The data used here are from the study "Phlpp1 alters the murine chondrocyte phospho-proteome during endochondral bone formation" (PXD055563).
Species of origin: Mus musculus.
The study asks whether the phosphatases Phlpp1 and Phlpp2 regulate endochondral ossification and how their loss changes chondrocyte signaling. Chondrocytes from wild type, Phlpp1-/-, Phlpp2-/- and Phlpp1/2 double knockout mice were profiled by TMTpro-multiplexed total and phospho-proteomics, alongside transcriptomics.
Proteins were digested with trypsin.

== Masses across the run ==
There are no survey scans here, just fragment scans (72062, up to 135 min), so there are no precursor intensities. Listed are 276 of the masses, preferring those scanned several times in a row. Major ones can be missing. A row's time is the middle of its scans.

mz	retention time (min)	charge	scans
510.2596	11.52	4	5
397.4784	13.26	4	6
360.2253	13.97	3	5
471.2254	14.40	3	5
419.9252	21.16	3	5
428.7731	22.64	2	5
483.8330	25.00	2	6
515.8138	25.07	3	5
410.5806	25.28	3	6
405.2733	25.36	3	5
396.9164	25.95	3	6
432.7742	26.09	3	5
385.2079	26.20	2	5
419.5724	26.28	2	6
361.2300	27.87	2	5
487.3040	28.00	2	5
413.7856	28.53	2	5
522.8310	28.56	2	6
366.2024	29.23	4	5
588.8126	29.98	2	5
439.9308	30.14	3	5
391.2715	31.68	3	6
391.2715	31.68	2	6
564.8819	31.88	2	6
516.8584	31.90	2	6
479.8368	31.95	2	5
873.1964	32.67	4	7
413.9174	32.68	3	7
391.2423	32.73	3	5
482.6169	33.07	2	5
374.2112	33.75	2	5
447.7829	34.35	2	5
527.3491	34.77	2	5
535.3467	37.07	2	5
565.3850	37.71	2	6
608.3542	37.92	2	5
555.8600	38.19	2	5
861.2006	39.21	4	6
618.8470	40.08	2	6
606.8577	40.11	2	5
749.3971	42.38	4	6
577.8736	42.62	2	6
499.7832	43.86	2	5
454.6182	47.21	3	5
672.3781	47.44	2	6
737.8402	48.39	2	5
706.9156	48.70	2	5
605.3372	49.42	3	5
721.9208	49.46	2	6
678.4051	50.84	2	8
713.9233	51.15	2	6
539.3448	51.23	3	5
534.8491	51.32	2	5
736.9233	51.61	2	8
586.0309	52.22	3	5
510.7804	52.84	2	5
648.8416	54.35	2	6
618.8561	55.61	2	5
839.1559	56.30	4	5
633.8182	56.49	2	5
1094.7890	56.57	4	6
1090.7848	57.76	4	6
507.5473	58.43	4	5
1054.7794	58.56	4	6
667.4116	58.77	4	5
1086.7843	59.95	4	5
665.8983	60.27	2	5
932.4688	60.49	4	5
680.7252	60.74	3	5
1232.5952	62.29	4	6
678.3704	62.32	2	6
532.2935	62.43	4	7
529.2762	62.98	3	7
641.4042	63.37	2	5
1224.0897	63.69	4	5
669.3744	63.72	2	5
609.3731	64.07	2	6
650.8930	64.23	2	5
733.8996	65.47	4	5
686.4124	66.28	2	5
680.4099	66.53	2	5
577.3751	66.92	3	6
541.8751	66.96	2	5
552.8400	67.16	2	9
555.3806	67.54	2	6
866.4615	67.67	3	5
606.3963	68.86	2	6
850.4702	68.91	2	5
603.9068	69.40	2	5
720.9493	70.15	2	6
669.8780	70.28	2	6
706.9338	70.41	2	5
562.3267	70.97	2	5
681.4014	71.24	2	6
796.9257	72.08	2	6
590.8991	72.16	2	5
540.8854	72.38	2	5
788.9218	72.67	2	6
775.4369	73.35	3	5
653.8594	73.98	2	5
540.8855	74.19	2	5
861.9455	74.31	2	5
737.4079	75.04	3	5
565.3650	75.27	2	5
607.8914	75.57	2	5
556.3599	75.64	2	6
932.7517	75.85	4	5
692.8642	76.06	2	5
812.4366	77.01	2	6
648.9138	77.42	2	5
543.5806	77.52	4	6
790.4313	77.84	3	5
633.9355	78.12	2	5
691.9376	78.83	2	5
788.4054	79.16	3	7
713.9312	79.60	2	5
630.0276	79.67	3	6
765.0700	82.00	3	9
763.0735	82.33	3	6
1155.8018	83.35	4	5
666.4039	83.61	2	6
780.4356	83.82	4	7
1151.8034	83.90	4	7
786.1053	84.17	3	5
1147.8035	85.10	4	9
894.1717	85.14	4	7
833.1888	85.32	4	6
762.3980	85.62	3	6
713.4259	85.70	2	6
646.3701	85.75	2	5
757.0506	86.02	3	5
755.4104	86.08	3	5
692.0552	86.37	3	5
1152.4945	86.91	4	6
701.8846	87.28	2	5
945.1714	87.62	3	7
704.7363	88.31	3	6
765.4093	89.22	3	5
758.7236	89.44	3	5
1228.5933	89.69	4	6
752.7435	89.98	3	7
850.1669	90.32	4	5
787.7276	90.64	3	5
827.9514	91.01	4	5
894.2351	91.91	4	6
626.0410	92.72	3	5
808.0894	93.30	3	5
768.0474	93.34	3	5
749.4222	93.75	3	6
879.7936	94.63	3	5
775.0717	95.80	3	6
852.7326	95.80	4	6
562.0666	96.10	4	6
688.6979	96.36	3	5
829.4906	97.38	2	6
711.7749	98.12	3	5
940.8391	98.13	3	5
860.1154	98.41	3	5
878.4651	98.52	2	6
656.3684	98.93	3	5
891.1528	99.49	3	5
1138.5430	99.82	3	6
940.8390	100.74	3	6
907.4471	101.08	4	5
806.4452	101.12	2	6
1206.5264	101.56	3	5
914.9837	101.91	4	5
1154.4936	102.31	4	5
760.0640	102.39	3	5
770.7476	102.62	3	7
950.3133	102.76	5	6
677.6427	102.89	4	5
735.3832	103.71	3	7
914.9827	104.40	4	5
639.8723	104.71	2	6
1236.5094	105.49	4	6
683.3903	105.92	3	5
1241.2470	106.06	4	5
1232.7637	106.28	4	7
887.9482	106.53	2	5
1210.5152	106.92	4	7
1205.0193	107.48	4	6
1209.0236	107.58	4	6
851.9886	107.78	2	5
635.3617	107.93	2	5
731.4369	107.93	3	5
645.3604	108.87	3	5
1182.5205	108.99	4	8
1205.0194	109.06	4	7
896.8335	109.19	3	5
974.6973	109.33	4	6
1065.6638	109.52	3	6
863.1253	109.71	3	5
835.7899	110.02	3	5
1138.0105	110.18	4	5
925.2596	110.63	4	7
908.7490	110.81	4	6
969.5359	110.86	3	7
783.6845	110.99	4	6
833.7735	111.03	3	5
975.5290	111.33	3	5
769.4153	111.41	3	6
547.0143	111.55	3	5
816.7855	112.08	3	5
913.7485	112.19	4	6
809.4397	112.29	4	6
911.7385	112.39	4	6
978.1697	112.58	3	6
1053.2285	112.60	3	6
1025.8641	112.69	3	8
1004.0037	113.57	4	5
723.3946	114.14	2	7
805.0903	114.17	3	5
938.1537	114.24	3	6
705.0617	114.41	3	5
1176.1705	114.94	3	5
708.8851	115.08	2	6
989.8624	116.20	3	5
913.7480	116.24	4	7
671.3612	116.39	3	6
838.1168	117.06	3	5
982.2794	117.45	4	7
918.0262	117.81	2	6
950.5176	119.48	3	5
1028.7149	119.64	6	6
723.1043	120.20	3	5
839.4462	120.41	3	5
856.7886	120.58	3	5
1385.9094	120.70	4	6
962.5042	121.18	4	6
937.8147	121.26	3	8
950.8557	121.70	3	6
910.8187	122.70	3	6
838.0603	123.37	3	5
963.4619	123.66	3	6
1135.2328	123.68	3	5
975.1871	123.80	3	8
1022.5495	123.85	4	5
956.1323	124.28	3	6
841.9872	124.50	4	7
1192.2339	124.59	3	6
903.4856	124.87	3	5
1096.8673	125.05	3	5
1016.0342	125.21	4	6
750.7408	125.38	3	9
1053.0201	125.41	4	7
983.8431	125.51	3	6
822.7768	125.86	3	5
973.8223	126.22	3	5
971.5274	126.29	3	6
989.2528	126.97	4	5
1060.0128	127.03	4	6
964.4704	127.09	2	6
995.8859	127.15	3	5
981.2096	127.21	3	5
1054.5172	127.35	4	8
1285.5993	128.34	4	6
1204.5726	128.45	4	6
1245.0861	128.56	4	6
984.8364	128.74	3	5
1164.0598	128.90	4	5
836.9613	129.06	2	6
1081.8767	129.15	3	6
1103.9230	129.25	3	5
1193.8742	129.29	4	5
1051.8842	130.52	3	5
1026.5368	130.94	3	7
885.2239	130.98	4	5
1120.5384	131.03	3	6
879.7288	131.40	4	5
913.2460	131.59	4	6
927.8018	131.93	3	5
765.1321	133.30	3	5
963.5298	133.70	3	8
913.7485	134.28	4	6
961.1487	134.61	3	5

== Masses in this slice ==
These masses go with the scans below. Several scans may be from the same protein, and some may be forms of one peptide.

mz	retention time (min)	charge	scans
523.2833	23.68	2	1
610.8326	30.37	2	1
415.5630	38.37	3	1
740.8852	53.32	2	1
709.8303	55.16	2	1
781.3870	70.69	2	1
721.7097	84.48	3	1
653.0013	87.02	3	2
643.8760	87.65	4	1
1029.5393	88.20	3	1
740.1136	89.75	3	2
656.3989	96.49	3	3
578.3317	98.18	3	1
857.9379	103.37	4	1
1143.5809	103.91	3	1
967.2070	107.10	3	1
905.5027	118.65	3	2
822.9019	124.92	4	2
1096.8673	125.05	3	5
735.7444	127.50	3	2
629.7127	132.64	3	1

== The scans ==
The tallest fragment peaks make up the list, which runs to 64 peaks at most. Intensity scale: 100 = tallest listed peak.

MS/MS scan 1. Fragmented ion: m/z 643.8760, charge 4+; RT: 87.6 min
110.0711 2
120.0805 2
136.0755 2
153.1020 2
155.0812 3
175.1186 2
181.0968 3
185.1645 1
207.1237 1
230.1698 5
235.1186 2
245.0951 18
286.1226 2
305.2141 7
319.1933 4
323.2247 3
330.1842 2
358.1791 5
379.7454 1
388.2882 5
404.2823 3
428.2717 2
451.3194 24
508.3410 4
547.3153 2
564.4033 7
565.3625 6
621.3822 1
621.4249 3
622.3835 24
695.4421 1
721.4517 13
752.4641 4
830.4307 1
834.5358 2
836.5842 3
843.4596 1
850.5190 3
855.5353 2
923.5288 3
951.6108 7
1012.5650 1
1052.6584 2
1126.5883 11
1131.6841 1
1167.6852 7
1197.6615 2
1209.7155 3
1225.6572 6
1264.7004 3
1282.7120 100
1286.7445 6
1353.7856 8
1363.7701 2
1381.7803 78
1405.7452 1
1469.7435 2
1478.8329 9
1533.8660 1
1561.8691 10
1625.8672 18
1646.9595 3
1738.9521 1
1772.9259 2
Peptide candidates: {"[TMTpro]-VK[TMTpro]DTDDVPM[Oxidation]ILVGNK[TMTpro]": "very high, 99%"}
From: Ras-related protein Rap-1b (Rap1b, Q99JI6)
Peak identities:
451.3194	y1+
565.3625	y2+
622.3835	y3+
721.4517	y4+
834.5358	y5+
404.2823	b1+
836.5842	b2+
951.6108	b3+
1052.6584	b4+
1167.6852	b5+
1282.7120	b6+
1381.7803	b7+
1478.8329	b8+
1625.8672	b9+
1738.9521	b10+
1264.7004	b6-H2O+
1363.7701	b7-H2O+
1561.8691	b9-CH4SO+
1353.7856	a7+
1286.7445	precursor++
245.0951	internal PM[Oxidation]
358.1791	internal PM[Oxidation]I
305.2141	intact tag

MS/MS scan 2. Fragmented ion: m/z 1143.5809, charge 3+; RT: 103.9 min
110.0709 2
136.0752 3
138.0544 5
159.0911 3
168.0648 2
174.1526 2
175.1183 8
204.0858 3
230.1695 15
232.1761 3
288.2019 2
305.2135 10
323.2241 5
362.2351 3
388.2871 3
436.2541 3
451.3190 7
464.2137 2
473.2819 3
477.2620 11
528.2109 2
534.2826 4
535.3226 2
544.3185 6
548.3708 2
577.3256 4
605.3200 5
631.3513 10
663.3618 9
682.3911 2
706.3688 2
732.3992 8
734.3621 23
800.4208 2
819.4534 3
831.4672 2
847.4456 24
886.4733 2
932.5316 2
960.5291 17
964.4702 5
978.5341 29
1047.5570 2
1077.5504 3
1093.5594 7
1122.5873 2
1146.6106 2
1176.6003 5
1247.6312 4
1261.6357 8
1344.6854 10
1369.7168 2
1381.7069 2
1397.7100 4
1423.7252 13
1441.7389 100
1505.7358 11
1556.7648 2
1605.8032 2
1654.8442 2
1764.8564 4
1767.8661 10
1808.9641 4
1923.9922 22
Peptide candidates: {"[TMTpro]-GDGAELIWDK[TMTpro]DDPPAM[Oxidation]DFVTSAANLR": "very high, 99%"}
From: SUMO-activating enzyme subunit 2 (Uba2, Q9Z1F9)
Peak identities:
175.1183	y1+
288.2019	y2+
473.2819	y4+
544.3185	y5+
631.3513	y6+
732.3992	y7+
831.4672	y8+
978.5341	y9+
1093.5594	y10+
1505.7358	y14+
362.2351	b1+
477.2620	b2+
534.2826	b3+
605.3200	b4+
734.3621	b5+
847.4456	b6+
960.5291	b7+
1146.6106	b8+
1261.6357	b9+
1808.9641	b11+
1923.9922	b12+
1176.6003	y11-CH4SO+
1247.6312	y12-CH4SO+
1344.6854	y13-CH4SO+
1441.7389	y14-CH4SO+
1556.7648	y15-CH4SO+
577.3256	a4+
706.3688	a5+
819.4534	a6+
932.5316	a7+
528.2109	internal PPAM[Oxidation]D
663.3618	internal DK[TMTpro]D
159.0911	imm. W
305.2135	intact tag

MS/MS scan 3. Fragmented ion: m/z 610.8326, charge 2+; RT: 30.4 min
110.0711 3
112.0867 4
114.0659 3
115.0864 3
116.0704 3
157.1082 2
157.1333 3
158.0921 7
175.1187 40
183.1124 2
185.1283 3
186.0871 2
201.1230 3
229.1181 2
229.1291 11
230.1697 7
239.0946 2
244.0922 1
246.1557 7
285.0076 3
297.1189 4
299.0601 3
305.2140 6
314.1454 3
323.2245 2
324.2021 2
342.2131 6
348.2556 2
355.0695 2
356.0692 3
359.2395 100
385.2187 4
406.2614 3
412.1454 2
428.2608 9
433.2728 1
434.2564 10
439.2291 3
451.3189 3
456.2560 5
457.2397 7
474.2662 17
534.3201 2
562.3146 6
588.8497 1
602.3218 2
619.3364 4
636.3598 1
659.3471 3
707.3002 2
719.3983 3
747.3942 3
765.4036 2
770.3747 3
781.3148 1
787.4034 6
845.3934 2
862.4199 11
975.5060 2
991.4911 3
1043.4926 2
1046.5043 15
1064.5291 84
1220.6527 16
Peptide candidates: {"[TMTpro]-EQGQN[Deamidated]LAR": "very high, 99%"}
From: Ras-related protein Rap-1b (Rap1b, Q99JI6) (or a close relative)
Peak identities:
175.1187	y1+
246.1557	y2+
359.2395	y3+
474.2662	y4+
602.3218	y5+
659.3471	y6+
787.4034	y7+
434.2564	b1+
562.3146	b2+
619.3364	b3+
747.3942	b4+
862.4199	b5+
975.5060	b6+
157.1082	y1-H2O+
158.0921	y1-NH3+
229.1291	y2-NH3+
342.2131	y3-NH3+
456.2560	y4-H2O+
457.2397	y4-NH3+
770.3747	y7-NH3+
845.3934	b5-NH3+
406.2614	a1+
534.3201	a2+
719.3983	a4+
1220.6527	precursor+
157.1333	internal LA-CO
185.1283	internal LA
186.0871	internal QG
201.1230	internal N[Deamidated]L-CO
229.1181	internal N[Deamidated]L
244.0922	internal QN[Deamidated]
314.1454	internal QGQ
112.0867	imm. R-NH3
305.2140	intact tag

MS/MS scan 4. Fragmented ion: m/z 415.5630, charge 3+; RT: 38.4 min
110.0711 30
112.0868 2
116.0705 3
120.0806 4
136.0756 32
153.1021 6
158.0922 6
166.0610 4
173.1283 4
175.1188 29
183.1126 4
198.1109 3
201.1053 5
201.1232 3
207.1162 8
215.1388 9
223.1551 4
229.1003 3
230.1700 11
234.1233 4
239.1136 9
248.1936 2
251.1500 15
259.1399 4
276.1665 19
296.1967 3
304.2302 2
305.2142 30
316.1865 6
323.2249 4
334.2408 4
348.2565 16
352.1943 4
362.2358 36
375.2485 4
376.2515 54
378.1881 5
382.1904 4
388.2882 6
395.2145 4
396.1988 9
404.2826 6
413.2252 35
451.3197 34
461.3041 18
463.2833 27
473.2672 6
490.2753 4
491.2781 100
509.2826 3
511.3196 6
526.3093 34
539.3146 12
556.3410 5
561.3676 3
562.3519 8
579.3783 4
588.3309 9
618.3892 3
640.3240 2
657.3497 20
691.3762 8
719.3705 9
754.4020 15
Peptide candidates: {"[TMTpro]-GEPMLHTR": "very high, 99%"}
From: RNA polymerase II subunit A C-terminal domain phosphatase (Ctdp1, Q7TSG2)
Peak identities:
175.1188	y1+
276.1665	y2+
413.2252	y3+
207.1162	y3++
526.3093	y4+
657.3497	y5+
754.4020	y6+
362.2358	b1+
491.2781	b2+
588.3309	b3+
719.3705	b4+
158.0922	y1-NH3+
259.1399	y2-NH3+
395.2145	y3-H2O+
396.1988	y3-NH3+
198.1109	y3-H2O++
509.2826	y4-NH3+
640.3240	y5-NH3+
473.2672	b2-H2O+
334.2408	a1+
463.2833	a2+
691.3762	a4+
201.1053	internal PM-CO
223.1551	internal LH-CO
229.1003	internal PM
239.1136	internal HT
251.1500	internal LH
382.1904	internal MLH
110.0711	imm. H
112.0868	imm. R-NH3
305.2142	intact tag

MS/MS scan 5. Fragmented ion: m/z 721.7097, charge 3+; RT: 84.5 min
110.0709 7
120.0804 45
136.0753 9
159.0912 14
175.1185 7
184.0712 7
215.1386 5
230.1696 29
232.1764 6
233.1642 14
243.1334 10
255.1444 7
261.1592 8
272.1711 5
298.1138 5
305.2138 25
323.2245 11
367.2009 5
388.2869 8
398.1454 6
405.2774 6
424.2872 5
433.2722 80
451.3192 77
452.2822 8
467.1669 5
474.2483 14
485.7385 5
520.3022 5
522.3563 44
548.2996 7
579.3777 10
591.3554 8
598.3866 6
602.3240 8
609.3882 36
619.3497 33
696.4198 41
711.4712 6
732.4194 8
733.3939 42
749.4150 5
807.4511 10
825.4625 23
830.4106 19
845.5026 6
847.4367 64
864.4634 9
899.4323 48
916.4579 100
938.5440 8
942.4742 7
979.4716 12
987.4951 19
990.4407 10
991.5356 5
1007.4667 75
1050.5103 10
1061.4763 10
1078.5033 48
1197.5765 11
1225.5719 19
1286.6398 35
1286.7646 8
Peptide candidates: {"[TMTpro]-QWNNC[Carbamidomethyl]AFLESSAK[TMTpro]": "very high, 99%"}
From: Ras-related protein Rap-1b (Rap1b, Q99JI6)
Peak identities:
451.3192	y1+
522.3563	y2+
609.3882	y3+
696.4198	y4+
825.4625	y5+
938.5440	y6+
433.2722	b1+
619.3497	b2+
733.3939	b3+
847.4367	b4+
1007.4667	b5+
1078.5033	b6+
1225.5719	b7+
807.4511	y5-H2O+
602.3240	b2-NH3+
830.4106	b4-NH3+
990.4407	b5-NH3+
1061.4763	b6-NH3+
405.2774	a1+
591.3554	a2+
979.4716	a5+
1050.5103	a6+
1197.5765	a7+
215.1386	internal LE-CO
233.1642	internal FL-CO
243.1334	internal LE
261.1592	internal FL
120.0804	imm. F
159.0912	imm. W
305.2138	intact tag

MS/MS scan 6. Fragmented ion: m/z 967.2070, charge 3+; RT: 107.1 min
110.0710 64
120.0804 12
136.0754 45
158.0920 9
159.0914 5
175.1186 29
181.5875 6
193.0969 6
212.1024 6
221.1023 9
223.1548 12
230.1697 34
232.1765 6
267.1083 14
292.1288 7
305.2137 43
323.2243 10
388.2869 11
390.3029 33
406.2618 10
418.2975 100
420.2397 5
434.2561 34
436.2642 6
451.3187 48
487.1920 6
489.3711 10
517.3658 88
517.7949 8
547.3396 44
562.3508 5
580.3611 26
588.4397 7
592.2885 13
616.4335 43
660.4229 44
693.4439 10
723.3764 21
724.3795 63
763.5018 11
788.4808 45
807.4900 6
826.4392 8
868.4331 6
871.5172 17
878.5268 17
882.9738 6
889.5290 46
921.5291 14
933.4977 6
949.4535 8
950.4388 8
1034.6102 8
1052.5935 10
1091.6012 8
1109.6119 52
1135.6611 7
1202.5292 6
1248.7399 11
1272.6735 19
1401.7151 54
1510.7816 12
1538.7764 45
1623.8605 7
Peptide candidates: {"[TMTpro]-EILQTYGYEHILTLNNLEK[TMTpro]": "very high, 99%"}
From: Vacuolar protein sorting-associated protein 33A (Vps33a, Q9D2N9)
Peak identities:
451.3187	y1+
580.3611	y2+
693.4439	y3+
807.4900	y4+
921.5291	y5+
1034.6102	y6+
1135.6611	y7+
1248.7399	y8+
434.2561	b1+
547.3396	b2+
660.4229	b3+
788.4808	b4+
889.5290	b5+
1052.5935	b6+
1109.6119	b7+
1272.6735	b8+
1401.7151	b9+
1538.7764	b10+
826.4392	b11++
882.9738	b12++
933.4977	b13++
562.3508	y2-H2O+
871.5172	b5-H2O+
1091.6012	b7-H2O+
406.2618	a1+
1510.7816	a10+
267.1083	internal EH
487.1920	internal GYEH
110.0710	imm. H
136.0754	imm. Y
305.2137	intact tag

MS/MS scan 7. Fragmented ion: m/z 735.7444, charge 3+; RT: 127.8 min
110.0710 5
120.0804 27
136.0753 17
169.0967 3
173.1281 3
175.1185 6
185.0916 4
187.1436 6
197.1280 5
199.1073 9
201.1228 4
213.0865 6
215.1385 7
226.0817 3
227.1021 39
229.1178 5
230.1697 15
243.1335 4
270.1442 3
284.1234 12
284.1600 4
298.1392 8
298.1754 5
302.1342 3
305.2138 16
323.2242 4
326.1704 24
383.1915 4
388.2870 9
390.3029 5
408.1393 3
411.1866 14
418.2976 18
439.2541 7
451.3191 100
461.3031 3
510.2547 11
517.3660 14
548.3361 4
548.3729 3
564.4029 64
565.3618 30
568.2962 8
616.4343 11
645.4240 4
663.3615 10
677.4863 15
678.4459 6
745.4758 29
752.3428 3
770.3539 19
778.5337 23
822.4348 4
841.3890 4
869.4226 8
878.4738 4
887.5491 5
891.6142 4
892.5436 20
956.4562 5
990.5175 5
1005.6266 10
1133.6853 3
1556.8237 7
Peptide candidates: {"[Acetyl]-AAPEVLESDVSSSITLLK[TMTpro]": "high, 90%"}
From: Neuroguidin (Ngdn, Q9DB96)
Peak identities:
451.3191	y1+
564.4029	y2+
677.4863	y3+
778.5337	y4+
891.6142	y5+
185.0916	b2+
411.1866	b4+
510.2547	b5+
383.1915	a4+
284.1234	internal SDV-H2O
298.1392	internal APE
302.1342	internal SDV
326.1704	internal PEV
439.2541	internal PEVL
568.2962	internal PEVLE
305.2138	intact tag

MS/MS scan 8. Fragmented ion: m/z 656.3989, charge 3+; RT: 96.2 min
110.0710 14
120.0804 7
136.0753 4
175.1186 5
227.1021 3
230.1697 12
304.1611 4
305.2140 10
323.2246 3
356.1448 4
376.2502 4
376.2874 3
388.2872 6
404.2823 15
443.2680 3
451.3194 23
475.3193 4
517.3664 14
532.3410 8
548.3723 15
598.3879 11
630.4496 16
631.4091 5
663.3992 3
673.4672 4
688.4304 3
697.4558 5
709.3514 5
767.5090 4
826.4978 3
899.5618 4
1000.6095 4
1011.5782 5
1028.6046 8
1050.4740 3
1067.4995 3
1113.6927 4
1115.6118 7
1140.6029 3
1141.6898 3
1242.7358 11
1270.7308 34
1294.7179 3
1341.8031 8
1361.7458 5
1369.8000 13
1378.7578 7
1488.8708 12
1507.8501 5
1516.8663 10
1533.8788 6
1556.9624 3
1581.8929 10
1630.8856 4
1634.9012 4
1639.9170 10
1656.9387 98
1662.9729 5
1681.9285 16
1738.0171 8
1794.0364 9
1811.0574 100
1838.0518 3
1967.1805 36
Peptide candidates: {"[TMTpro]-VLRPEELEVFK[TMTpro]": "very high, 99%"}
From: Bifunctional methylenetetrahydrofolate dehydrogenase/cyclohydrolase, mitochondrial (Mthfd2, P18155)
Peak identities:
451.3194	y1+
598.3879	y2+
697.4558	y3+
826.4978	y4+
1294.7179	y8+
404.2823	b1+
517.3664	b2+
673.4672	b3+
899.5618	b5+
1028.6046	b6+
1141.6898	b7+
1270.7308	b8+
1369.8000	b9+
1516.8663	b10+
1011.5782	b6-NH3+
376.2874	a1+
1000.6095	a6+
1113.6927	a7+
1242.7358	a8+
1341.8031	a9+
1488.8708	a10+
1967.1805	precursor+
356.1448	internal PEE
120.0804	imm. F
305.2140	intact tag

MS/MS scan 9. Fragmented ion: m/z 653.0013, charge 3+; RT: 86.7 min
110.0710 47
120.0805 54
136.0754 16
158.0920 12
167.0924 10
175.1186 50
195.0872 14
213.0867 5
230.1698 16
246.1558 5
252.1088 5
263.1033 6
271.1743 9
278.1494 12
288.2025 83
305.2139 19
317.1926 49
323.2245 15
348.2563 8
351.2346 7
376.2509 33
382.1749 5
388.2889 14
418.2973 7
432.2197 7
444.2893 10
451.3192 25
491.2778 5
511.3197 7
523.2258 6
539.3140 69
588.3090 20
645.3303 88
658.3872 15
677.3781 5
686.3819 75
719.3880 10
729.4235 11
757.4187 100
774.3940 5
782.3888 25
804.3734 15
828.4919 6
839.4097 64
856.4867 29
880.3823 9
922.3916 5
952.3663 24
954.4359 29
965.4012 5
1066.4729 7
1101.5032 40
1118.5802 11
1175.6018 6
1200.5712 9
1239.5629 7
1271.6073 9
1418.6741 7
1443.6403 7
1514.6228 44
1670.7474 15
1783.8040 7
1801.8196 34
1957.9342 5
Peptide candidates: {"[TMTpro]-AYFAVFDGHGGVDAAR": "very high, 99%"}
From: Protein phosphatase 1F (Ppm1f, Q8CGA0)
Peak identities:
175.1186	y1+
246.1558	y2+
317.1926	y3+
432.2197	y4+
588.3090	y6+
645.3303	y7+
782.3888	y8+
839.4097	y9+
954.4359	y10+
1101.5032	y11+
1200.5712	y12+
1271.6073	y13+
1418.6741	y14+
376.2509	b1+
539.3140	b2+
686.3819	b3+
757.4187	b4+
856.4867	b5+
1118.5802	b7+
1175.6018	b8+
158.0920	y1-NH3+
348.2563	a1+
511.3197	a2+
658.3872	a3+
729.4235	a4+
828.4919	a5+
167.0924	internal GH-CO
195.0872	internal GH
252.1088	internal GHG
263.1033	internal FD
382.1749	internal YFA
110.0710	imm. H
120.0805	imm. F
136.0754	imm. Y
305.2139	intact tag

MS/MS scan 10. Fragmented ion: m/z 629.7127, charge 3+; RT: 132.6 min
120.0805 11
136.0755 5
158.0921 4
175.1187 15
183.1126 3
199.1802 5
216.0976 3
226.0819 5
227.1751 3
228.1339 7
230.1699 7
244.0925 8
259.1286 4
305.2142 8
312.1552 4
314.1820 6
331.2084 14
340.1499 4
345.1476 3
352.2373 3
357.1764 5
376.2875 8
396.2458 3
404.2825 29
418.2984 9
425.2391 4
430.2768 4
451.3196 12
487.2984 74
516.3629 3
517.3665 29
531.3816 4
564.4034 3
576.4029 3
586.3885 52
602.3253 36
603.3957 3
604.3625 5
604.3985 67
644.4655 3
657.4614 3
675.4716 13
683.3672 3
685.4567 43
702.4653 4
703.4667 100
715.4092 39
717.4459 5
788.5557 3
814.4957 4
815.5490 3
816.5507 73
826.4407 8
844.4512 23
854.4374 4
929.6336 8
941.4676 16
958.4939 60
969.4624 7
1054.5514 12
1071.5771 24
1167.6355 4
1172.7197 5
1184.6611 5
Peptide candidates: {"[TMTpro]-VLSVLLNELDGVGVR": "very high, 99%"}
From: ATPase family gene 2 protein homolog B (Afg2b, A0A7N9VSG0)
Peak identities:
175.1187	y1+
331.2084	y3+
430.2768	y4+
487.2984	y5+
602.3253	y6+
715.4092	y7+
844.4512	y8+
958.4939	y9+
1071.5771	y10+
1184.6611	y11+
404.2825	b1+
517.3665	b2+
604.3985	b3+
703.4667	b4+
816.5507	b5+
929.6336	b6+
1172.7197	b8+
158.0921	y1-NH3+
314.1820	y3-NH3+
826.4407	y8-H2O+
941.4676	y9-NH3+
1054.5514	y10-NH3+
1167.6355	y11-NH3+
586.3885	b3-H2O+
685.4567	b4-H2O+
376.2875	a1+
576.4029	a3+
675.4716	a4+
788.5557	a5+
199.1802	internal LL-CO
216.0976	internal NE-CO
226.0819	internal NE-H2O
227.1751	internal LL
228.1339	internal LN
244.0925	internal NE
357.1764	internal LNE
305.2142	intact tag

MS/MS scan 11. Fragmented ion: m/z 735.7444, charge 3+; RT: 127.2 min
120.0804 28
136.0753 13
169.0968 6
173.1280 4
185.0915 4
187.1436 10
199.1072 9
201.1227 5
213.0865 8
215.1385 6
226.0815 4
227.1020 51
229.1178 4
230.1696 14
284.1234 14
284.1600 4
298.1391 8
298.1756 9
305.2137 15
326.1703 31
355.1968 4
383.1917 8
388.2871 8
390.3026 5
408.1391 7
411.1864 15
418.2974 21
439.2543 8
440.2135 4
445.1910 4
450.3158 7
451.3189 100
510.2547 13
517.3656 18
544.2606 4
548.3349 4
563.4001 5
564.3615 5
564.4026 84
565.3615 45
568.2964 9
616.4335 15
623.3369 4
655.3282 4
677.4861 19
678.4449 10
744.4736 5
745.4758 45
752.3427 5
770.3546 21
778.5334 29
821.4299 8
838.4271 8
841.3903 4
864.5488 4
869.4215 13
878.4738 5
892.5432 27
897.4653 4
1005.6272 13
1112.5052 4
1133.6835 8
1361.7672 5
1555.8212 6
Same precursor as scan 7. Shared peaks include scan 7's b2+, b4+, b5+, y1+, y2+, y3+ and y4+.
Peptide candidates: {"[Acetyl]-AAPEVLESDVSSSITLLK[TMTpro]": "high, 90%"}
From: Neuroguidin (Ngdn, Q9DB96)
Peak identities:
451.3189	y1+
564.4026	y2+
677.4861	y3+
778.5334	y4+
185.0915	b2+
411.1864	b4+
510.2547	b5+
623.3369	b6+
383.1917	a4+
298.1391	internal APE
326.1703	internal PEV
439.2543	internal PEVL
445.1910	internal LESD
568.2964	internal PEVLE
655.3282	internal PEVLES
305.2137	intact tag

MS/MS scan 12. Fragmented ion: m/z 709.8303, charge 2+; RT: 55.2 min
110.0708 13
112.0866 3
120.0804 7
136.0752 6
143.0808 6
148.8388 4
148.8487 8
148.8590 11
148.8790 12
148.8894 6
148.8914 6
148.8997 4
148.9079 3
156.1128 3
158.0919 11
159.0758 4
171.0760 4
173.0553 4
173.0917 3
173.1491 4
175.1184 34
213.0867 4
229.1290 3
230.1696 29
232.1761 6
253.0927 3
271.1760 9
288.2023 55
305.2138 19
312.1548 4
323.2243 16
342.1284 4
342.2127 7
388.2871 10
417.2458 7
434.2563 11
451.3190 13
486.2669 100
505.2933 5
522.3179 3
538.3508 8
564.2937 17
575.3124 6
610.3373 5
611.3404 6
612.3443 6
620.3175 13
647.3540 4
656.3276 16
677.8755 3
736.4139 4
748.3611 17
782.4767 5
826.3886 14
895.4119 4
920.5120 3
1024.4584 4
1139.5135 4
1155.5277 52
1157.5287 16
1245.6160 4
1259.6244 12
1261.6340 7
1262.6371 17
Peptide candidates: not identified

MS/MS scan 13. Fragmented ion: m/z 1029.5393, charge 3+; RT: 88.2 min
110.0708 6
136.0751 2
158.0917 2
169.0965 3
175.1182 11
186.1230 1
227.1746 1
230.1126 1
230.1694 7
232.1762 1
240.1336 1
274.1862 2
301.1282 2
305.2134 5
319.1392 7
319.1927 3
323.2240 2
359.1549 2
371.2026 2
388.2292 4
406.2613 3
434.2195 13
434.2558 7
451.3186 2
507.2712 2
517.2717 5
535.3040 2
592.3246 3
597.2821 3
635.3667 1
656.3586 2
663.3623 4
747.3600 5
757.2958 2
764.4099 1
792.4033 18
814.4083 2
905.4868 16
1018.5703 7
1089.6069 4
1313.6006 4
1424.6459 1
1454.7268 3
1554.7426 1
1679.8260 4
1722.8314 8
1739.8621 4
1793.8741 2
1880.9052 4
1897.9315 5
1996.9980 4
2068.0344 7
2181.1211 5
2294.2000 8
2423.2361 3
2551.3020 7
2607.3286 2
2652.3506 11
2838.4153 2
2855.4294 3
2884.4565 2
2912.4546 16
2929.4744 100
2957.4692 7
Peptide candidates: {"[TMTpro]-ETGAELLAVSAPALQGSRPGETEENVR via the M+1 peak": "very high, 99%"}
From: ATPase family gene 2 protein homolog B (Afg2b, A0A7N9VSG0)
Peak identities:
175.1182	y1+
274.1862	y2+
388.2292	y3+
517.2717	y4+
747.3600	y6+
1739.8621	y16+
1897.9315	y18+
1996.9980	y19+
2068.0344	y20+
2181.1211	y21+
2294.2000	y22+
2423.2361	y23+
2551.3020	y25+
2652.3506	y26+
434.2558	b1+
535.3040	b2+
592.3246	b3+
663.3623	b4+
792.4033	b5+
905.4868	b6+
1018.5703	b7+
1089.6069	b8+
158.0917	y1-NH3+
371.2026	y3-NH3+
1313.6006	y12-NH3+
1554.7426	y14-NH3+
1722.8314	y16-NH3+
1793.8741	y17-NH3+
1880.9052	y18-NH3+
406.2613	a1+
635.3667	a4+
764.4099	a5+
169.0965	internal AP
227.1746	internal LL
230.1126	internal TGA
240.1336	internal APA
359.1549	internal TGAE
305.2134	intact tag

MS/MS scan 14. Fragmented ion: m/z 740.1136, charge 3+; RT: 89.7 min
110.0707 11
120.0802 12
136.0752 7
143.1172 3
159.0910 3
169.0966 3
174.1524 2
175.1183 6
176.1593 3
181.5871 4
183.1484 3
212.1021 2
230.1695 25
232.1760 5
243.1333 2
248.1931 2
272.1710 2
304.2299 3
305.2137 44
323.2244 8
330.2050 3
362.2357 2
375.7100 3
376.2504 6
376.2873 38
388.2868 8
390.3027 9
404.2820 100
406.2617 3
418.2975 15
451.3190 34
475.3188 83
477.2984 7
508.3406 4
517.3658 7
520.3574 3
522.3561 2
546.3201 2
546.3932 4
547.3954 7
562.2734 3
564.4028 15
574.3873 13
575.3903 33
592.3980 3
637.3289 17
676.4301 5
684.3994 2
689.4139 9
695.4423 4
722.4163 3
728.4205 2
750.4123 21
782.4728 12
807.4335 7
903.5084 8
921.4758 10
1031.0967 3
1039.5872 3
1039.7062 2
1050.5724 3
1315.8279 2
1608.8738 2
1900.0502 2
Peptide candidates: {"[TMTpro]-LVGDVDFEGVK[TMTpro]K[TMTpro]": "very high, 99%"}
From: Bifunctional methylenetetrahydrofolate dehydrogenase/cyclohydrolase, mitochondrial (Mthfd2, P18155)
Peak identities:
451.3190	y1+
1039.7062	y4+
520.3574	y4++
1315.8279	y6+
418.2975	b1+
517.3658	b2+
574.3873	b3+
689.4139	b4+
903.5084	b6+
1050.5724	b7+
390.3027	a1+
546.3932	a3+
120.0802	imm. F
305.2137	intact tag

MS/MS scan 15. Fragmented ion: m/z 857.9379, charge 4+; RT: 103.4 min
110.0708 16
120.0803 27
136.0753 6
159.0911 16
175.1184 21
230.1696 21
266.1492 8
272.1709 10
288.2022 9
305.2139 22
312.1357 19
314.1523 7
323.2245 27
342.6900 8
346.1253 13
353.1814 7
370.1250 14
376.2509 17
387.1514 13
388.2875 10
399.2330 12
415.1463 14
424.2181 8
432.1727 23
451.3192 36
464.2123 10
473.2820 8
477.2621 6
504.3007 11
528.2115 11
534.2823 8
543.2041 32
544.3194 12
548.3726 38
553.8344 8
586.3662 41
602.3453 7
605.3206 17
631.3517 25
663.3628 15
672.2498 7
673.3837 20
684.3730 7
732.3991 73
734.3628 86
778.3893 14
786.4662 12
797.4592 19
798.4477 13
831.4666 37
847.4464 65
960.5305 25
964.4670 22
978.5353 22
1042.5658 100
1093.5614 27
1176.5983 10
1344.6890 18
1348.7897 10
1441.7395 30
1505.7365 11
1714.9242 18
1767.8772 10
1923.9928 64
The same neutral mass as scan 2, in a different charge state. The peaks in common include that scan's y4+, y5+, y6+, y7+, y8+, y9+, y10+ and y14+.
Peptide candidates: {"[TMTpro]-GDGAELIWDK[TMTpro]DDPPAM[Oxidation]DFVTSAANLR": "very high, 99%"}
From: SUMO-activating enzyme subunit 2 (Uba2, Q9Z1F9)
Peak identities:
175.1184	y1+
288.2022	y2+
473.2820	y4+
544.3194	y5+
631.3517	y6+
732.3991	y7+
831.4666	y8+
978.5353	y9+
1093.5614	y10+
1505.7365	y14+
477.2621	b2+
534.2823	b3+
605.3206	b4+
734.3628	b5+
847.4464	b6+
960.5305	b7+
1923.9928	b12+
1176.5983	y11-CH4SO+
1344.6890	y13-CH4SO+
1441.7395	y14-CH4SO+
266.1492	internal PPA
528.2115	internal PPAM[Oxidation]D
663.3628	internal DK[TMTpro]D
778.3893	internal DK[TMTpro]DD
120.0803	imm. F
159.0911	imm. W
305.2139	intact tag

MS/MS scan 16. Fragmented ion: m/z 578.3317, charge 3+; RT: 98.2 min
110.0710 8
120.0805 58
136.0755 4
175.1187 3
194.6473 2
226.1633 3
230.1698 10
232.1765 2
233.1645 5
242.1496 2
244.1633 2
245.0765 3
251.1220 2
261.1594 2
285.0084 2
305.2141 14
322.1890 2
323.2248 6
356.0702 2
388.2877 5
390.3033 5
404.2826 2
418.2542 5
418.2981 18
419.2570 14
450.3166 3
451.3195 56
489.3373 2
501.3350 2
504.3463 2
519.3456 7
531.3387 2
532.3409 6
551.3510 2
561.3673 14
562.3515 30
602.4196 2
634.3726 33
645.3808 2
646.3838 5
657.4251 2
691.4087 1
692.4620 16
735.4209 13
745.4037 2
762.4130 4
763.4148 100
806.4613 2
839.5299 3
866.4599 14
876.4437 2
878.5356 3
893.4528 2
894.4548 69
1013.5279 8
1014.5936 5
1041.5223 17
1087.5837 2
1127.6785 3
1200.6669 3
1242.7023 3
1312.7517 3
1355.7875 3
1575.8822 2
Peptide candidates: {"[TMTpro]-LTDEMFLQK[TMTpro]": "very high, 99%"}
From: Protein phosphatase 1F (Ppm1f, Q8CGA0)
Peak identities:
451.3195	y1+
226.1633	y1++
692.4620	y3+
839.5299	y4+
418.2981	b1+
519.3456	b2+
634.3726	b3+
763.4148	b4+
894.4548	b5+
1041.5223	b6+
561.3673	y2-H2O+
562.3515	y2-NH3+
501.3350	b2-H2O+
745.4037	b4-H2O+
876.4437	b5-H2O+
390.3033	a1+
735.4209	a4+
866.4599	a5+
1013.5279	a6+
233.1645	internal FL-CO
242.1496	internal LQ
245.0765	internal DE
261.1594	internal FL
120.0805	imm. F
305.2141	intact tag

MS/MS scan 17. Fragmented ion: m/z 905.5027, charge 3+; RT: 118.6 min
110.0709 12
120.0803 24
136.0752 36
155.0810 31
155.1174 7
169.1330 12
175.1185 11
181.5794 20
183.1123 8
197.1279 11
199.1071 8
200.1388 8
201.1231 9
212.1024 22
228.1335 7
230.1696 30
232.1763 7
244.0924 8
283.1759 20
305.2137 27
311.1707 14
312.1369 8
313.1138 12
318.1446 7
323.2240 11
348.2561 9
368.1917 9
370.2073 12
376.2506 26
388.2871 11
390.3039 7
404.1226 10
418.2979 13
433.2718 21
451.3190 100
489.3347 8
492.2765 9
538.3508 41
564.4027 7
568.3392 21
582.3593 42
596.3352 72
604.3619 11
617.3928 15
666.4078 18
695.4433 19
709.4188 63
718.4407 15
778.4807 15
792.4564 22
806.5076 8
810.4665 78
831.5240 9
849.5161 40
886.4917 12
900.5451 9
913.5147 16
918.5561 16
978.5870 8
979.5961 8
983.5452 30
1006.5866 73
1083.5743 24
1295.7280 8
Peptide candidates: {"[TMTpro]-AGYITPVPGGVGPMTVAM[Oxidation]LMK[TMTpro]": "very high, 98%"}
From: Bifunctional methylenetetrahydrofolate dehydrogenase/cyclohydrolase, mitochondrial (Mthfd2, P18155)
Peak identities:
451.3190	y1+
582.3593	y2+
695.4433	y3+
913.5147	y5+
376.2506	b1+
433.2718	b2+
596.3352	b3+
709.4188	b4+
810.4665	b5+
1006.5866	b7+
778.4807	y4-CH4SO+
849.5161	y5-CH4SO+
792.4564	b5-H2O+
348.2561	a1+
568.3392	a3+
978.5870	a7+
155.0810	internal PG
169.1330	internal PV-CO
183.1123	internal TV-H2O
197.1279	internal PV
199.1071	internal TP
201.1231	internal TV
212.1024	internal PGG
311.1707	internal VPGG
318.1446	internal VAM[Oxidation]
368.1917	internal PGGVG
136.0752	imm. Y
305.2137	intact tag
979.5961	a7+ isotope

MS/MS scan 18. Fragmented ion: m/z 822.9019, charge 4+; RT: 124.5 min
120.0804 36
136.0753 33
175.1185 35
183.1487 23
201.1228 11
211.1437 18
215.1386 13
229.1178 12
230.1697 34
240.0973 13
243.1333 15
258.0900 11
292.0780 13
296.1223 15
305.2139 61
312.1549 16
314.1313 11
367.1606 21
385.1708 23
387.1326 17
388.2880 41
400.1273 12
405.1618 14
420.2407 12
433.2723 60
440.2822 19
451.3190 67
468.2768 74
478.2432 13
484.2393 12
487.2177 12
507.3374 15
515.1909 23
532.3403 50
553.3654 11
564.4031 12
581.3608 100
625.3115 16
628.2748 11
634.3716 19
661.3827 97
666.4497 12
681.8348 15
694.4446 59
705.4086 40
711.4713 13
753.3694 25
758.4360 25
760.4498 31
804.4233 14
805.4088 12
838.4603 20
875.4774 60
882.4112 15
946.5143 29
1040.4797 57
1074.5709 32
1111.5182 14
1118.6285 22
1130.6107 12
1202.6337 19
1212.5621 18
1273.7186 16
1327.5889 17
Peptide candidates: {"[TMTpro]-QVEVDAQQC[Carbamidomethyl]MLEILDTAGTEQFTAMR": "very high, 99%"}
From: Ras-related protein Rap-1b (Rap1b, Q99JI6)
Peak identities:
175.1185	y1+
478.2432	y4+
625.3115	y5+
753.3694	y6+
882.4112	y7+
1040.4797	y9+
1111.5182	y10+
1212.5621	y11+
1327.5889	y12+
433.2723	b1+
532.3403	b2+
661.3827	b3+
760.4498	b4+
875.4774	b5+
946.5143	b6+
1074.5709	b7+
1202.6337	b8+
405.1618	internal C[Carbamidomethyl]ML
120.0804	imm. F
305.2139	intact tag

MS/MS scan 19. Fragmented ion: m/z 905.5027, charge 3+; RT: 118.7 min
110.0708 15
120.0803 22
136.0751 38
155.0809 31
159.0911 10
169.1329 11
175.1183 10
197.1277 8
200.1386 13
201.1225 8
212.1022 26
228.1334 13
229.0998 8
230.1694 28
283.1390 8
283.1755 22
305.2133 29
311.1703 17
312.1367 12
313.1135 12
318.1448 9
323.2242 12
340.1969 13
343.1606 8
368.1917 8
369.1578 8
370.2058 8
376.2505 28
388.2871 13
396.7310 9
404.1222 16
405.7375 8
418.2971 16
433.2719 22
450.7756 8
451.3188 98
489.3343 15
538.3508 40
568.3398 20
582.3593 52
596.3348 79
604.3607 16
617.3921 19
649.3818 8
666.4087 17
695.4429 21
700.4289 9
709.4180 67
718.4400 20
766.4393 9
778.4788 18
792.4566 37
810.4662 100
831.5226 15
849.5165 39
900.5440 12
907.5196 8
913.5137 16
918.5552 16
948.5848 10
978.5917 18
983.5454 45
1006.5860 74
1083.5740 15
The same precursor as scan 17 and at about the same time. Shared peaks include scan 17's b3+, b4+, b5+, b7+, y1+, y2+, y3+ and y5+.
Peptide candidates: {"[TMTpro]-AGYITPVPGGVGPMTVAM[Oxidation]LMK[TMTpro]": "very high, 98%"}
From: Bifunctional methylenetetrahydrofolate dehydrogenase/cyclohydrolase, mitochondrial (Mthfd2, P18155)
Peak identities:
451.3188	y1+
582.3593	y2+
695.4429	y3+
913.5137	y5+
376.2505	b1+
433.2719	b2+
596.3348	b3+
709.4180	b4+
810.4662	b5+
907.5196	b6+
1006.5860	b7+
778.4788	y4-CH4SO+
849.5165	y5-CH4SO+
948.5848	y6-CH4SO+
792.4566	b5-H2O+
568.3398	a3+
978.5917	a7+
155.0809	internal PG
169.1329	internal PV-CO
197.1277	internal PV
201.1225	internal TV
212.1022	internal PGG
229.0998	internal PM
311.1703	internal VPGG
318.1448	internal VAM[Oxidation]
368.1917	internal PGGVG
136.0751	imm. Y
305.2133	intact tag

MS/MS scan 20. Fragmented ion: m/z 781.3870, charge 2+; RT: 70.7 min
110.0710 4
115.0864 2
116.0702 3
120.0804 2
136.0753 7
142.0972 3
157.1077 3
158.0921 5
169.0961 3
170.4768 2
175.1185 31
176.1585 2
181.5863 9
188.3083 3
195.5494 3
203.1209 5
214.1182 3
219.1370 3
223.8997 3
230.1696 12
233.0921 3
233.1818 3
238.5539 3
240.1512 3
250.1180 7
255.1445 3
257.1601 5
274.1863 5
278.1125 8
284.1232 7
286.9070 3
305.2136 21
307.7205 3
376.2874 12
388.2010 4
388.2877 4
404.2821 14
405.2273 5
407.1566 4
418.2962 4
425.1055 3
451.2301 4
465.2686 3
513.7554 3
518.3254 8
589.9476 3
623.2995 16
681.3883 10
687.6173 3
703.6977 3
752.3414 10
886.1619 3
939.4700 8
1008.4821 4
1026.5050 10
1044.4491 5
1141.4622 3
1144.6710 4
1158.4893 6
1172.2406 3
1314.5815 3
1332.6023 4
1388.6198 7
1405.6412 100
Peptide candidates: {"[TMTpro]-VNYEESMMVR": "very high, 99%"}
From: Neuroguidin (Ngdn, Q9DB96)
Peak identities:
175.1185	y1+
274.1863	y2+
405.2273	y3+
623.2995	y5+
752.3414	y6+
1044.4491	y8+
1158.4893	y9+
404.2821	b1+
518.3254	b2+
681.3883	b3+
939.4700	b5+
1026.5050	b6+
157.1077	y1-H2O+
158.0921	y1-NH3+
257.1601	y2-NH3+
388.2010	y3-NH3+
1141.4622	y9-NH3+
376.2874	a1+
407.1566	internal NYE
136.0753	imm. Y
305.2136	intact tag

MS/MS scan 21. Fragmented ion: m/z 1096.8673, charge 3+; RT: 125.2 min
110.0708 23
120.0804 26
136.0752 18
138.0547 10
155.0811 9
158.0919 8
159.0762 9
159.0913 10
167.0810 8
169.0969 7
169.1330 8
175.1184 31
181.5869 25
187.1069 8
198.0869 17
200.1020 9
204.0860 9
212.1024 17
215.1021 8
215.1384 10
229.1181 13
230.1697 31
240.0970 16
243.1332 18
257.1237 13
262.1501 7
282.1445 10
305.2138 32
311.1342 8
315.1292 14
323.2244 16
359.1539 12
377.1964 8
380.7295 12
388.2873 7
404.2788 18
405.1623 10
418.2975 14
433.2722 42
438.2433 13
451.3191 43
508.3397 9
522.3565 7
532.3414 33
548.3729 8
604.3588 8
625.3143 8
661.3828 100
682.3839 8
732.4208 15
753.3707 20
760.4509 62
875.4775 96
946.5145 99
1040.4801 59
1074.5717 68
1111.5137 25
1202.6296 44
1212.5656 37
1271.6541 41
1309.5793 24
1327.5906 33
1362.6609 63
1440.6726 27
The same neutral mass as scan 18, at another charge. The peaks in common include that scan's b8+, y1+, y5+, y6+, y9+, y10+, y11+ and y12+.
Peptide candidates: {"[TMTpro]-QVEVDAQQC[Carbamidomethyl]MLEILDTAGTEQFTAMR": "very high, 99%"}
From: Ras-related protein Rap-1b (Rap1b, Q99JI6)
Peak identities:
175.1184	y1+
377.1964	y3+
625.3143	y5+
753.3707	y6+
1040.4801	y9+
1111.5137	y10+
1212.5656	y11+
1327.5906	y12+
1440.6726	y13+
433.2722	b1+
532.3414	b2+
661.3828	b3+
760.4509	b4+
875.4775	b5+
946.5145	b6+
1074.5717	b7+
1202.6296	b8+
1362.6609	b9+
158.0919	y1-NH3+
1309.5793	y12-H2O+
159.0762	internal GT
187.1069	internal VD-CO
200.1020	internal AQ
215.1021	internal VD
215.1384	internal LE-CO
229.1181	internal VE
243.1332	internal LE
257.1237	internal QQ
315.1292	internal DAQ
359.1539	internal TEQ
405.1623	internal C[Carbamidomethyl]ML
120.0804	imm. F
305.2138	intact tag

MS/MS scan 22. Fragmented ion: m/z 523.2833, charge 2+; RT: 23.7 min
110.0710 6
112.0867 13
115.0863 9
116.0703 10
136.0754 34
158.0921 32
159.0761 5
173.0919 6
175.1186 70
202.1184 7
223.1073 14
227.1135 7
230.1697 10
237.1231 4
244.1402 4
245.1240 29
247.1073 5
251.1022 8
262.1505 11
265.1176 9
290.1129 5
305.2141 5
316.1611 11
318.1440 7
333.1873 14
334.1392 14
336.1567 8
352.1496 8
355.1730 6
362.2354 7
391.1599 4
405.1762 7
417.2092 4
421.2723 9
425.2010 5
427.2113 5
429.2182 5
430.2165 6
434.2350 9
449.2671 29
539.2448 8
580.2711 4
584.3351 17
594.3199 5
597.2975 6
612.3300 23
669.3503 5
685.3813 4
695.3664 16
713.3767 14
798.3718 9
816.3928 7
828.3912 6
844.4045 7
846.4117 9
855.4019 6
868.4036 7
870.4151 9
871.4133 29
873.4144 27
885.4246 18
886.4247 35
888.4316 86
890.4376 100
Peptide candidates: {"[TMTpro]-GSYTASR": "very high, 99%"}
From: Succinate--CoA ligase [ADP/GDP-forming] subunit alpha, mitochondrial (Suclg1, Q9WUM5)
Peak identities:
175.1186	y1+
262.1505	y2+
333.1873	y3+
434.2350	y4+
597.2975	y5+
362.2354	b1+
449.2671	b2+
612.3300	b3+
713.3767	b4+
158.0921	y1-NH3+
244.1402	y2-H2O+
245.1240	y2-NH3+
316.1611	y3-NH3+
417.2092	y4-NH3+
580.2711	y5-NH3+
594.3199	b3-H2O+
695.3664	b4-H2O+
421.2723	a2+
584.3351	a3+
685.3813	a4+
318.1440	internal YTA-H2O
334.1392	internal SYT-H2O
336.1567	internal YTA
352.1496	internal SYT
112.0867	imm. R-NH3
136.0754	imm. Y
305.2141	intact tag

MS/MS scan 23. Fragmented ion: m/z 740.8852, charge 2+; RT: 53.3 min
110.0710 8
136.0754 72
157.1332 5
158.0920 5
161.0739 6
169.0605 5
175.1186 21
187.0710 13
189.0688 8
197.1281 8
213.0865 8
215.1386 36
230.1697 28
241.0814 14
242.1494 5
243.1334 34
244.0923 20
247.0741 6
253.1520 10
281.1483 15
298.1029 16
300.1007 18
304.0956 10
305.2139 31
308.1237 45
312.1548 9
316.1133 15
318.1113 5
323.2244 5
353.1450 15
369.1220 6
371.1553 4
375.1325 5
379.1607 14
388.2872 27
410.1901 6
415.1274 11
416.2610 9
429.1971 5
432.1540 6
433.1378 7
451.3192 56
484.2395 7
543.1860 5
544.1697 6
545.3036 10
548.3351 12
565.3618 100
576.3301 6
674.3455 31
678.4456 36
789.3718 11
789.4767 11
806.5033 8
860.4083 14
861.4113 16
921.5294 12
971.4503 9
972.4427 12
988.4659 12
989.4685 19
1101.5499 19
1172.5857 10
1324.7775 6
Peptide candidates: {"IEEGMDQINK[TMTpro]": "very high, 99%"}
From: Synaptosomal-associated protein 23 (Snap23, O09044) (or a close relative)
Peak identities:
451.3192	y1+
565.3618	y2+
678.4456	y3+
806.5033	y4+
921.5294	y5+
243.1334	b2+
429.1971	b4+
548.3351	y2-NH3+
789.4767	y4-NH3+
215.1386	a2+
298.1029	internal EEG-H2O
300.1007	internal EGM-H2O
304.0956	internal GMD
316.1133	internal EEG
318.1113	internal EGM
375.1325	internal MDQ
432.1540	internal GMDQ
433.1378	internal EGMD
305.2139	intact tag

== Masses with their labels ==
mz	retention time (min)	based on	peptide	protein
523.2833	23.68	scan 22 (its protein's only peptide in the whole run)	[TMTpro]-GSYTASR	Suclg1 (rests on one peptide)
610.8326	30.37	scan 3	[TMTpro]-EQGQN[Deamidated]LAR	Rap1b (or a close relative)
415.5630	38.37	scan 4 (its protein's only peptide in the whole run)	[TMTpro]-GEPMLHTR	Ctdp1 (rests on one peptide)
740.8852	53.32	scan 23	IEEGMDQINK[TMTpro]	Snap23 (or a close relative)
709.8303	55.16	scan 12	unknown	-
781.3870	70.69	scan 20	[TMTpro]-VNYEESMMVR	Ngdn
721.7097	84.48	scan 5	[TMTpro]-QWNNC[Carbamidomethyl]AFLESSAK[TMTpro]	Rap1b
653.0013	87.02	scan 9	[TMTpro]-AYFAVFDGHGGVDAAR	Ppm1f
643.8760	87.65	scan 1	[TMTpro]-VK[TMTpro]DTDDVPM[Oxidation]ILVGNK[TMTpro]	Rap1b
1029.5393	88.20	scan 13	[TMTpro]-ETGAELLAVSAPALQGSRPGETEENVR via the M+1 peak	Afg2b
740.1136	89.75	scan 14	[TMTpro]-LVGDVDFEGVK[TMTpro]K[TMTpro]	Mthfd2
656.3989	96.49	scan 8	[TMTpro]-VLRPEELEVFK[TMTpro]	Mthfd2
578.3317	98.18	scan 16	[TMTpro]-LTDEMFLQK[TMTpro]	Ppm1f
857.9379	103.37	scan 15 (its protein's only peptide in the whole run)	[TMTpro]-GDGAELIWDK[TMTpro]DDPPAM[Oxidation]DFVTSAANLR	Uba2 (rests on one peptide)
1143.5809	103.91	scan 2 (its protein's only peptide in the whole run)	[TMTpro]-GDGAELIWDK[TMTpro]DDPPAM[Oxidation]DFVTSAANLR	Uba2 (rests on one peptide)
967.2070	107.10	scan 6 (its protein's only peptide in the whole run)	[TMTpro]-EILQTYGYEHILTLNNLEK[TMTpro]	Vps33a (rests on one peptide)
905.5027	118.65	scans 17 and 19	[TMTpro]-AGYITPVPGGVGPMTVAM[Oxidation]LMK[TMTpro]	Mthfd2
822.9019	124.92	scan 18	[TMTpro]-QVEVDAQQC[Carbamidomethyl]MLEILDTAGTEQFTAMR	Rap1b
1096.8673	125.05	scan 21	[TMTpro]-QVEVDAQQC[Carbamidomethyl]MLEILDTAGTEQFTAMR	Rap1b
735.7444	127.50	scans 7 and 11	[Acetyl]-AAPEVLESDVSSSITLLK[TMTpro]	Ngdn
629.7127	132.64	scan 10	[TMTpro]-VLSVLLNELDGVGVR	Afg2b

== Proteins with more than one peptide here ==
- Scans 1, 3, 5, 18 and 21: 4 peptides of Ras-related protein Rap-1b (Rap1b, Q99JI6). These scans cover residues 43-68, 103-117 and 129-149 of its 184 residues. 1 of the peptides could also come from a close relative.
- Scans 7, 11 and 20: 2 peptides of Neuroguidin (Ngdn, Q9DB96). These scans cover residues 2-19 and 239-248 of its 315 residues.
- Scans 8, 14, 17 and 19: 3 peptides of Bifunctional methylenetetrahydrofolate dehydrogenase/cyclohydrolase, mitochondrial (Mthfd2, P18155). These scans cover residues 289-300, 302-322 and 331-341 of its 350 residues.
- Scans 9 and 16: 2 peptides of Protein phosphatase 1F (Ppm1f, Q8CGA0). These scans cover residues 189-204 and 234-242 of its 452 residues.
- Scans 10 and 13: 2 peptides of ATPase family gene 2 protein homolog B (Afg2b, A0A7N9VSG0). These scans cover residues 250-276 and 581-595 of its 747 residues.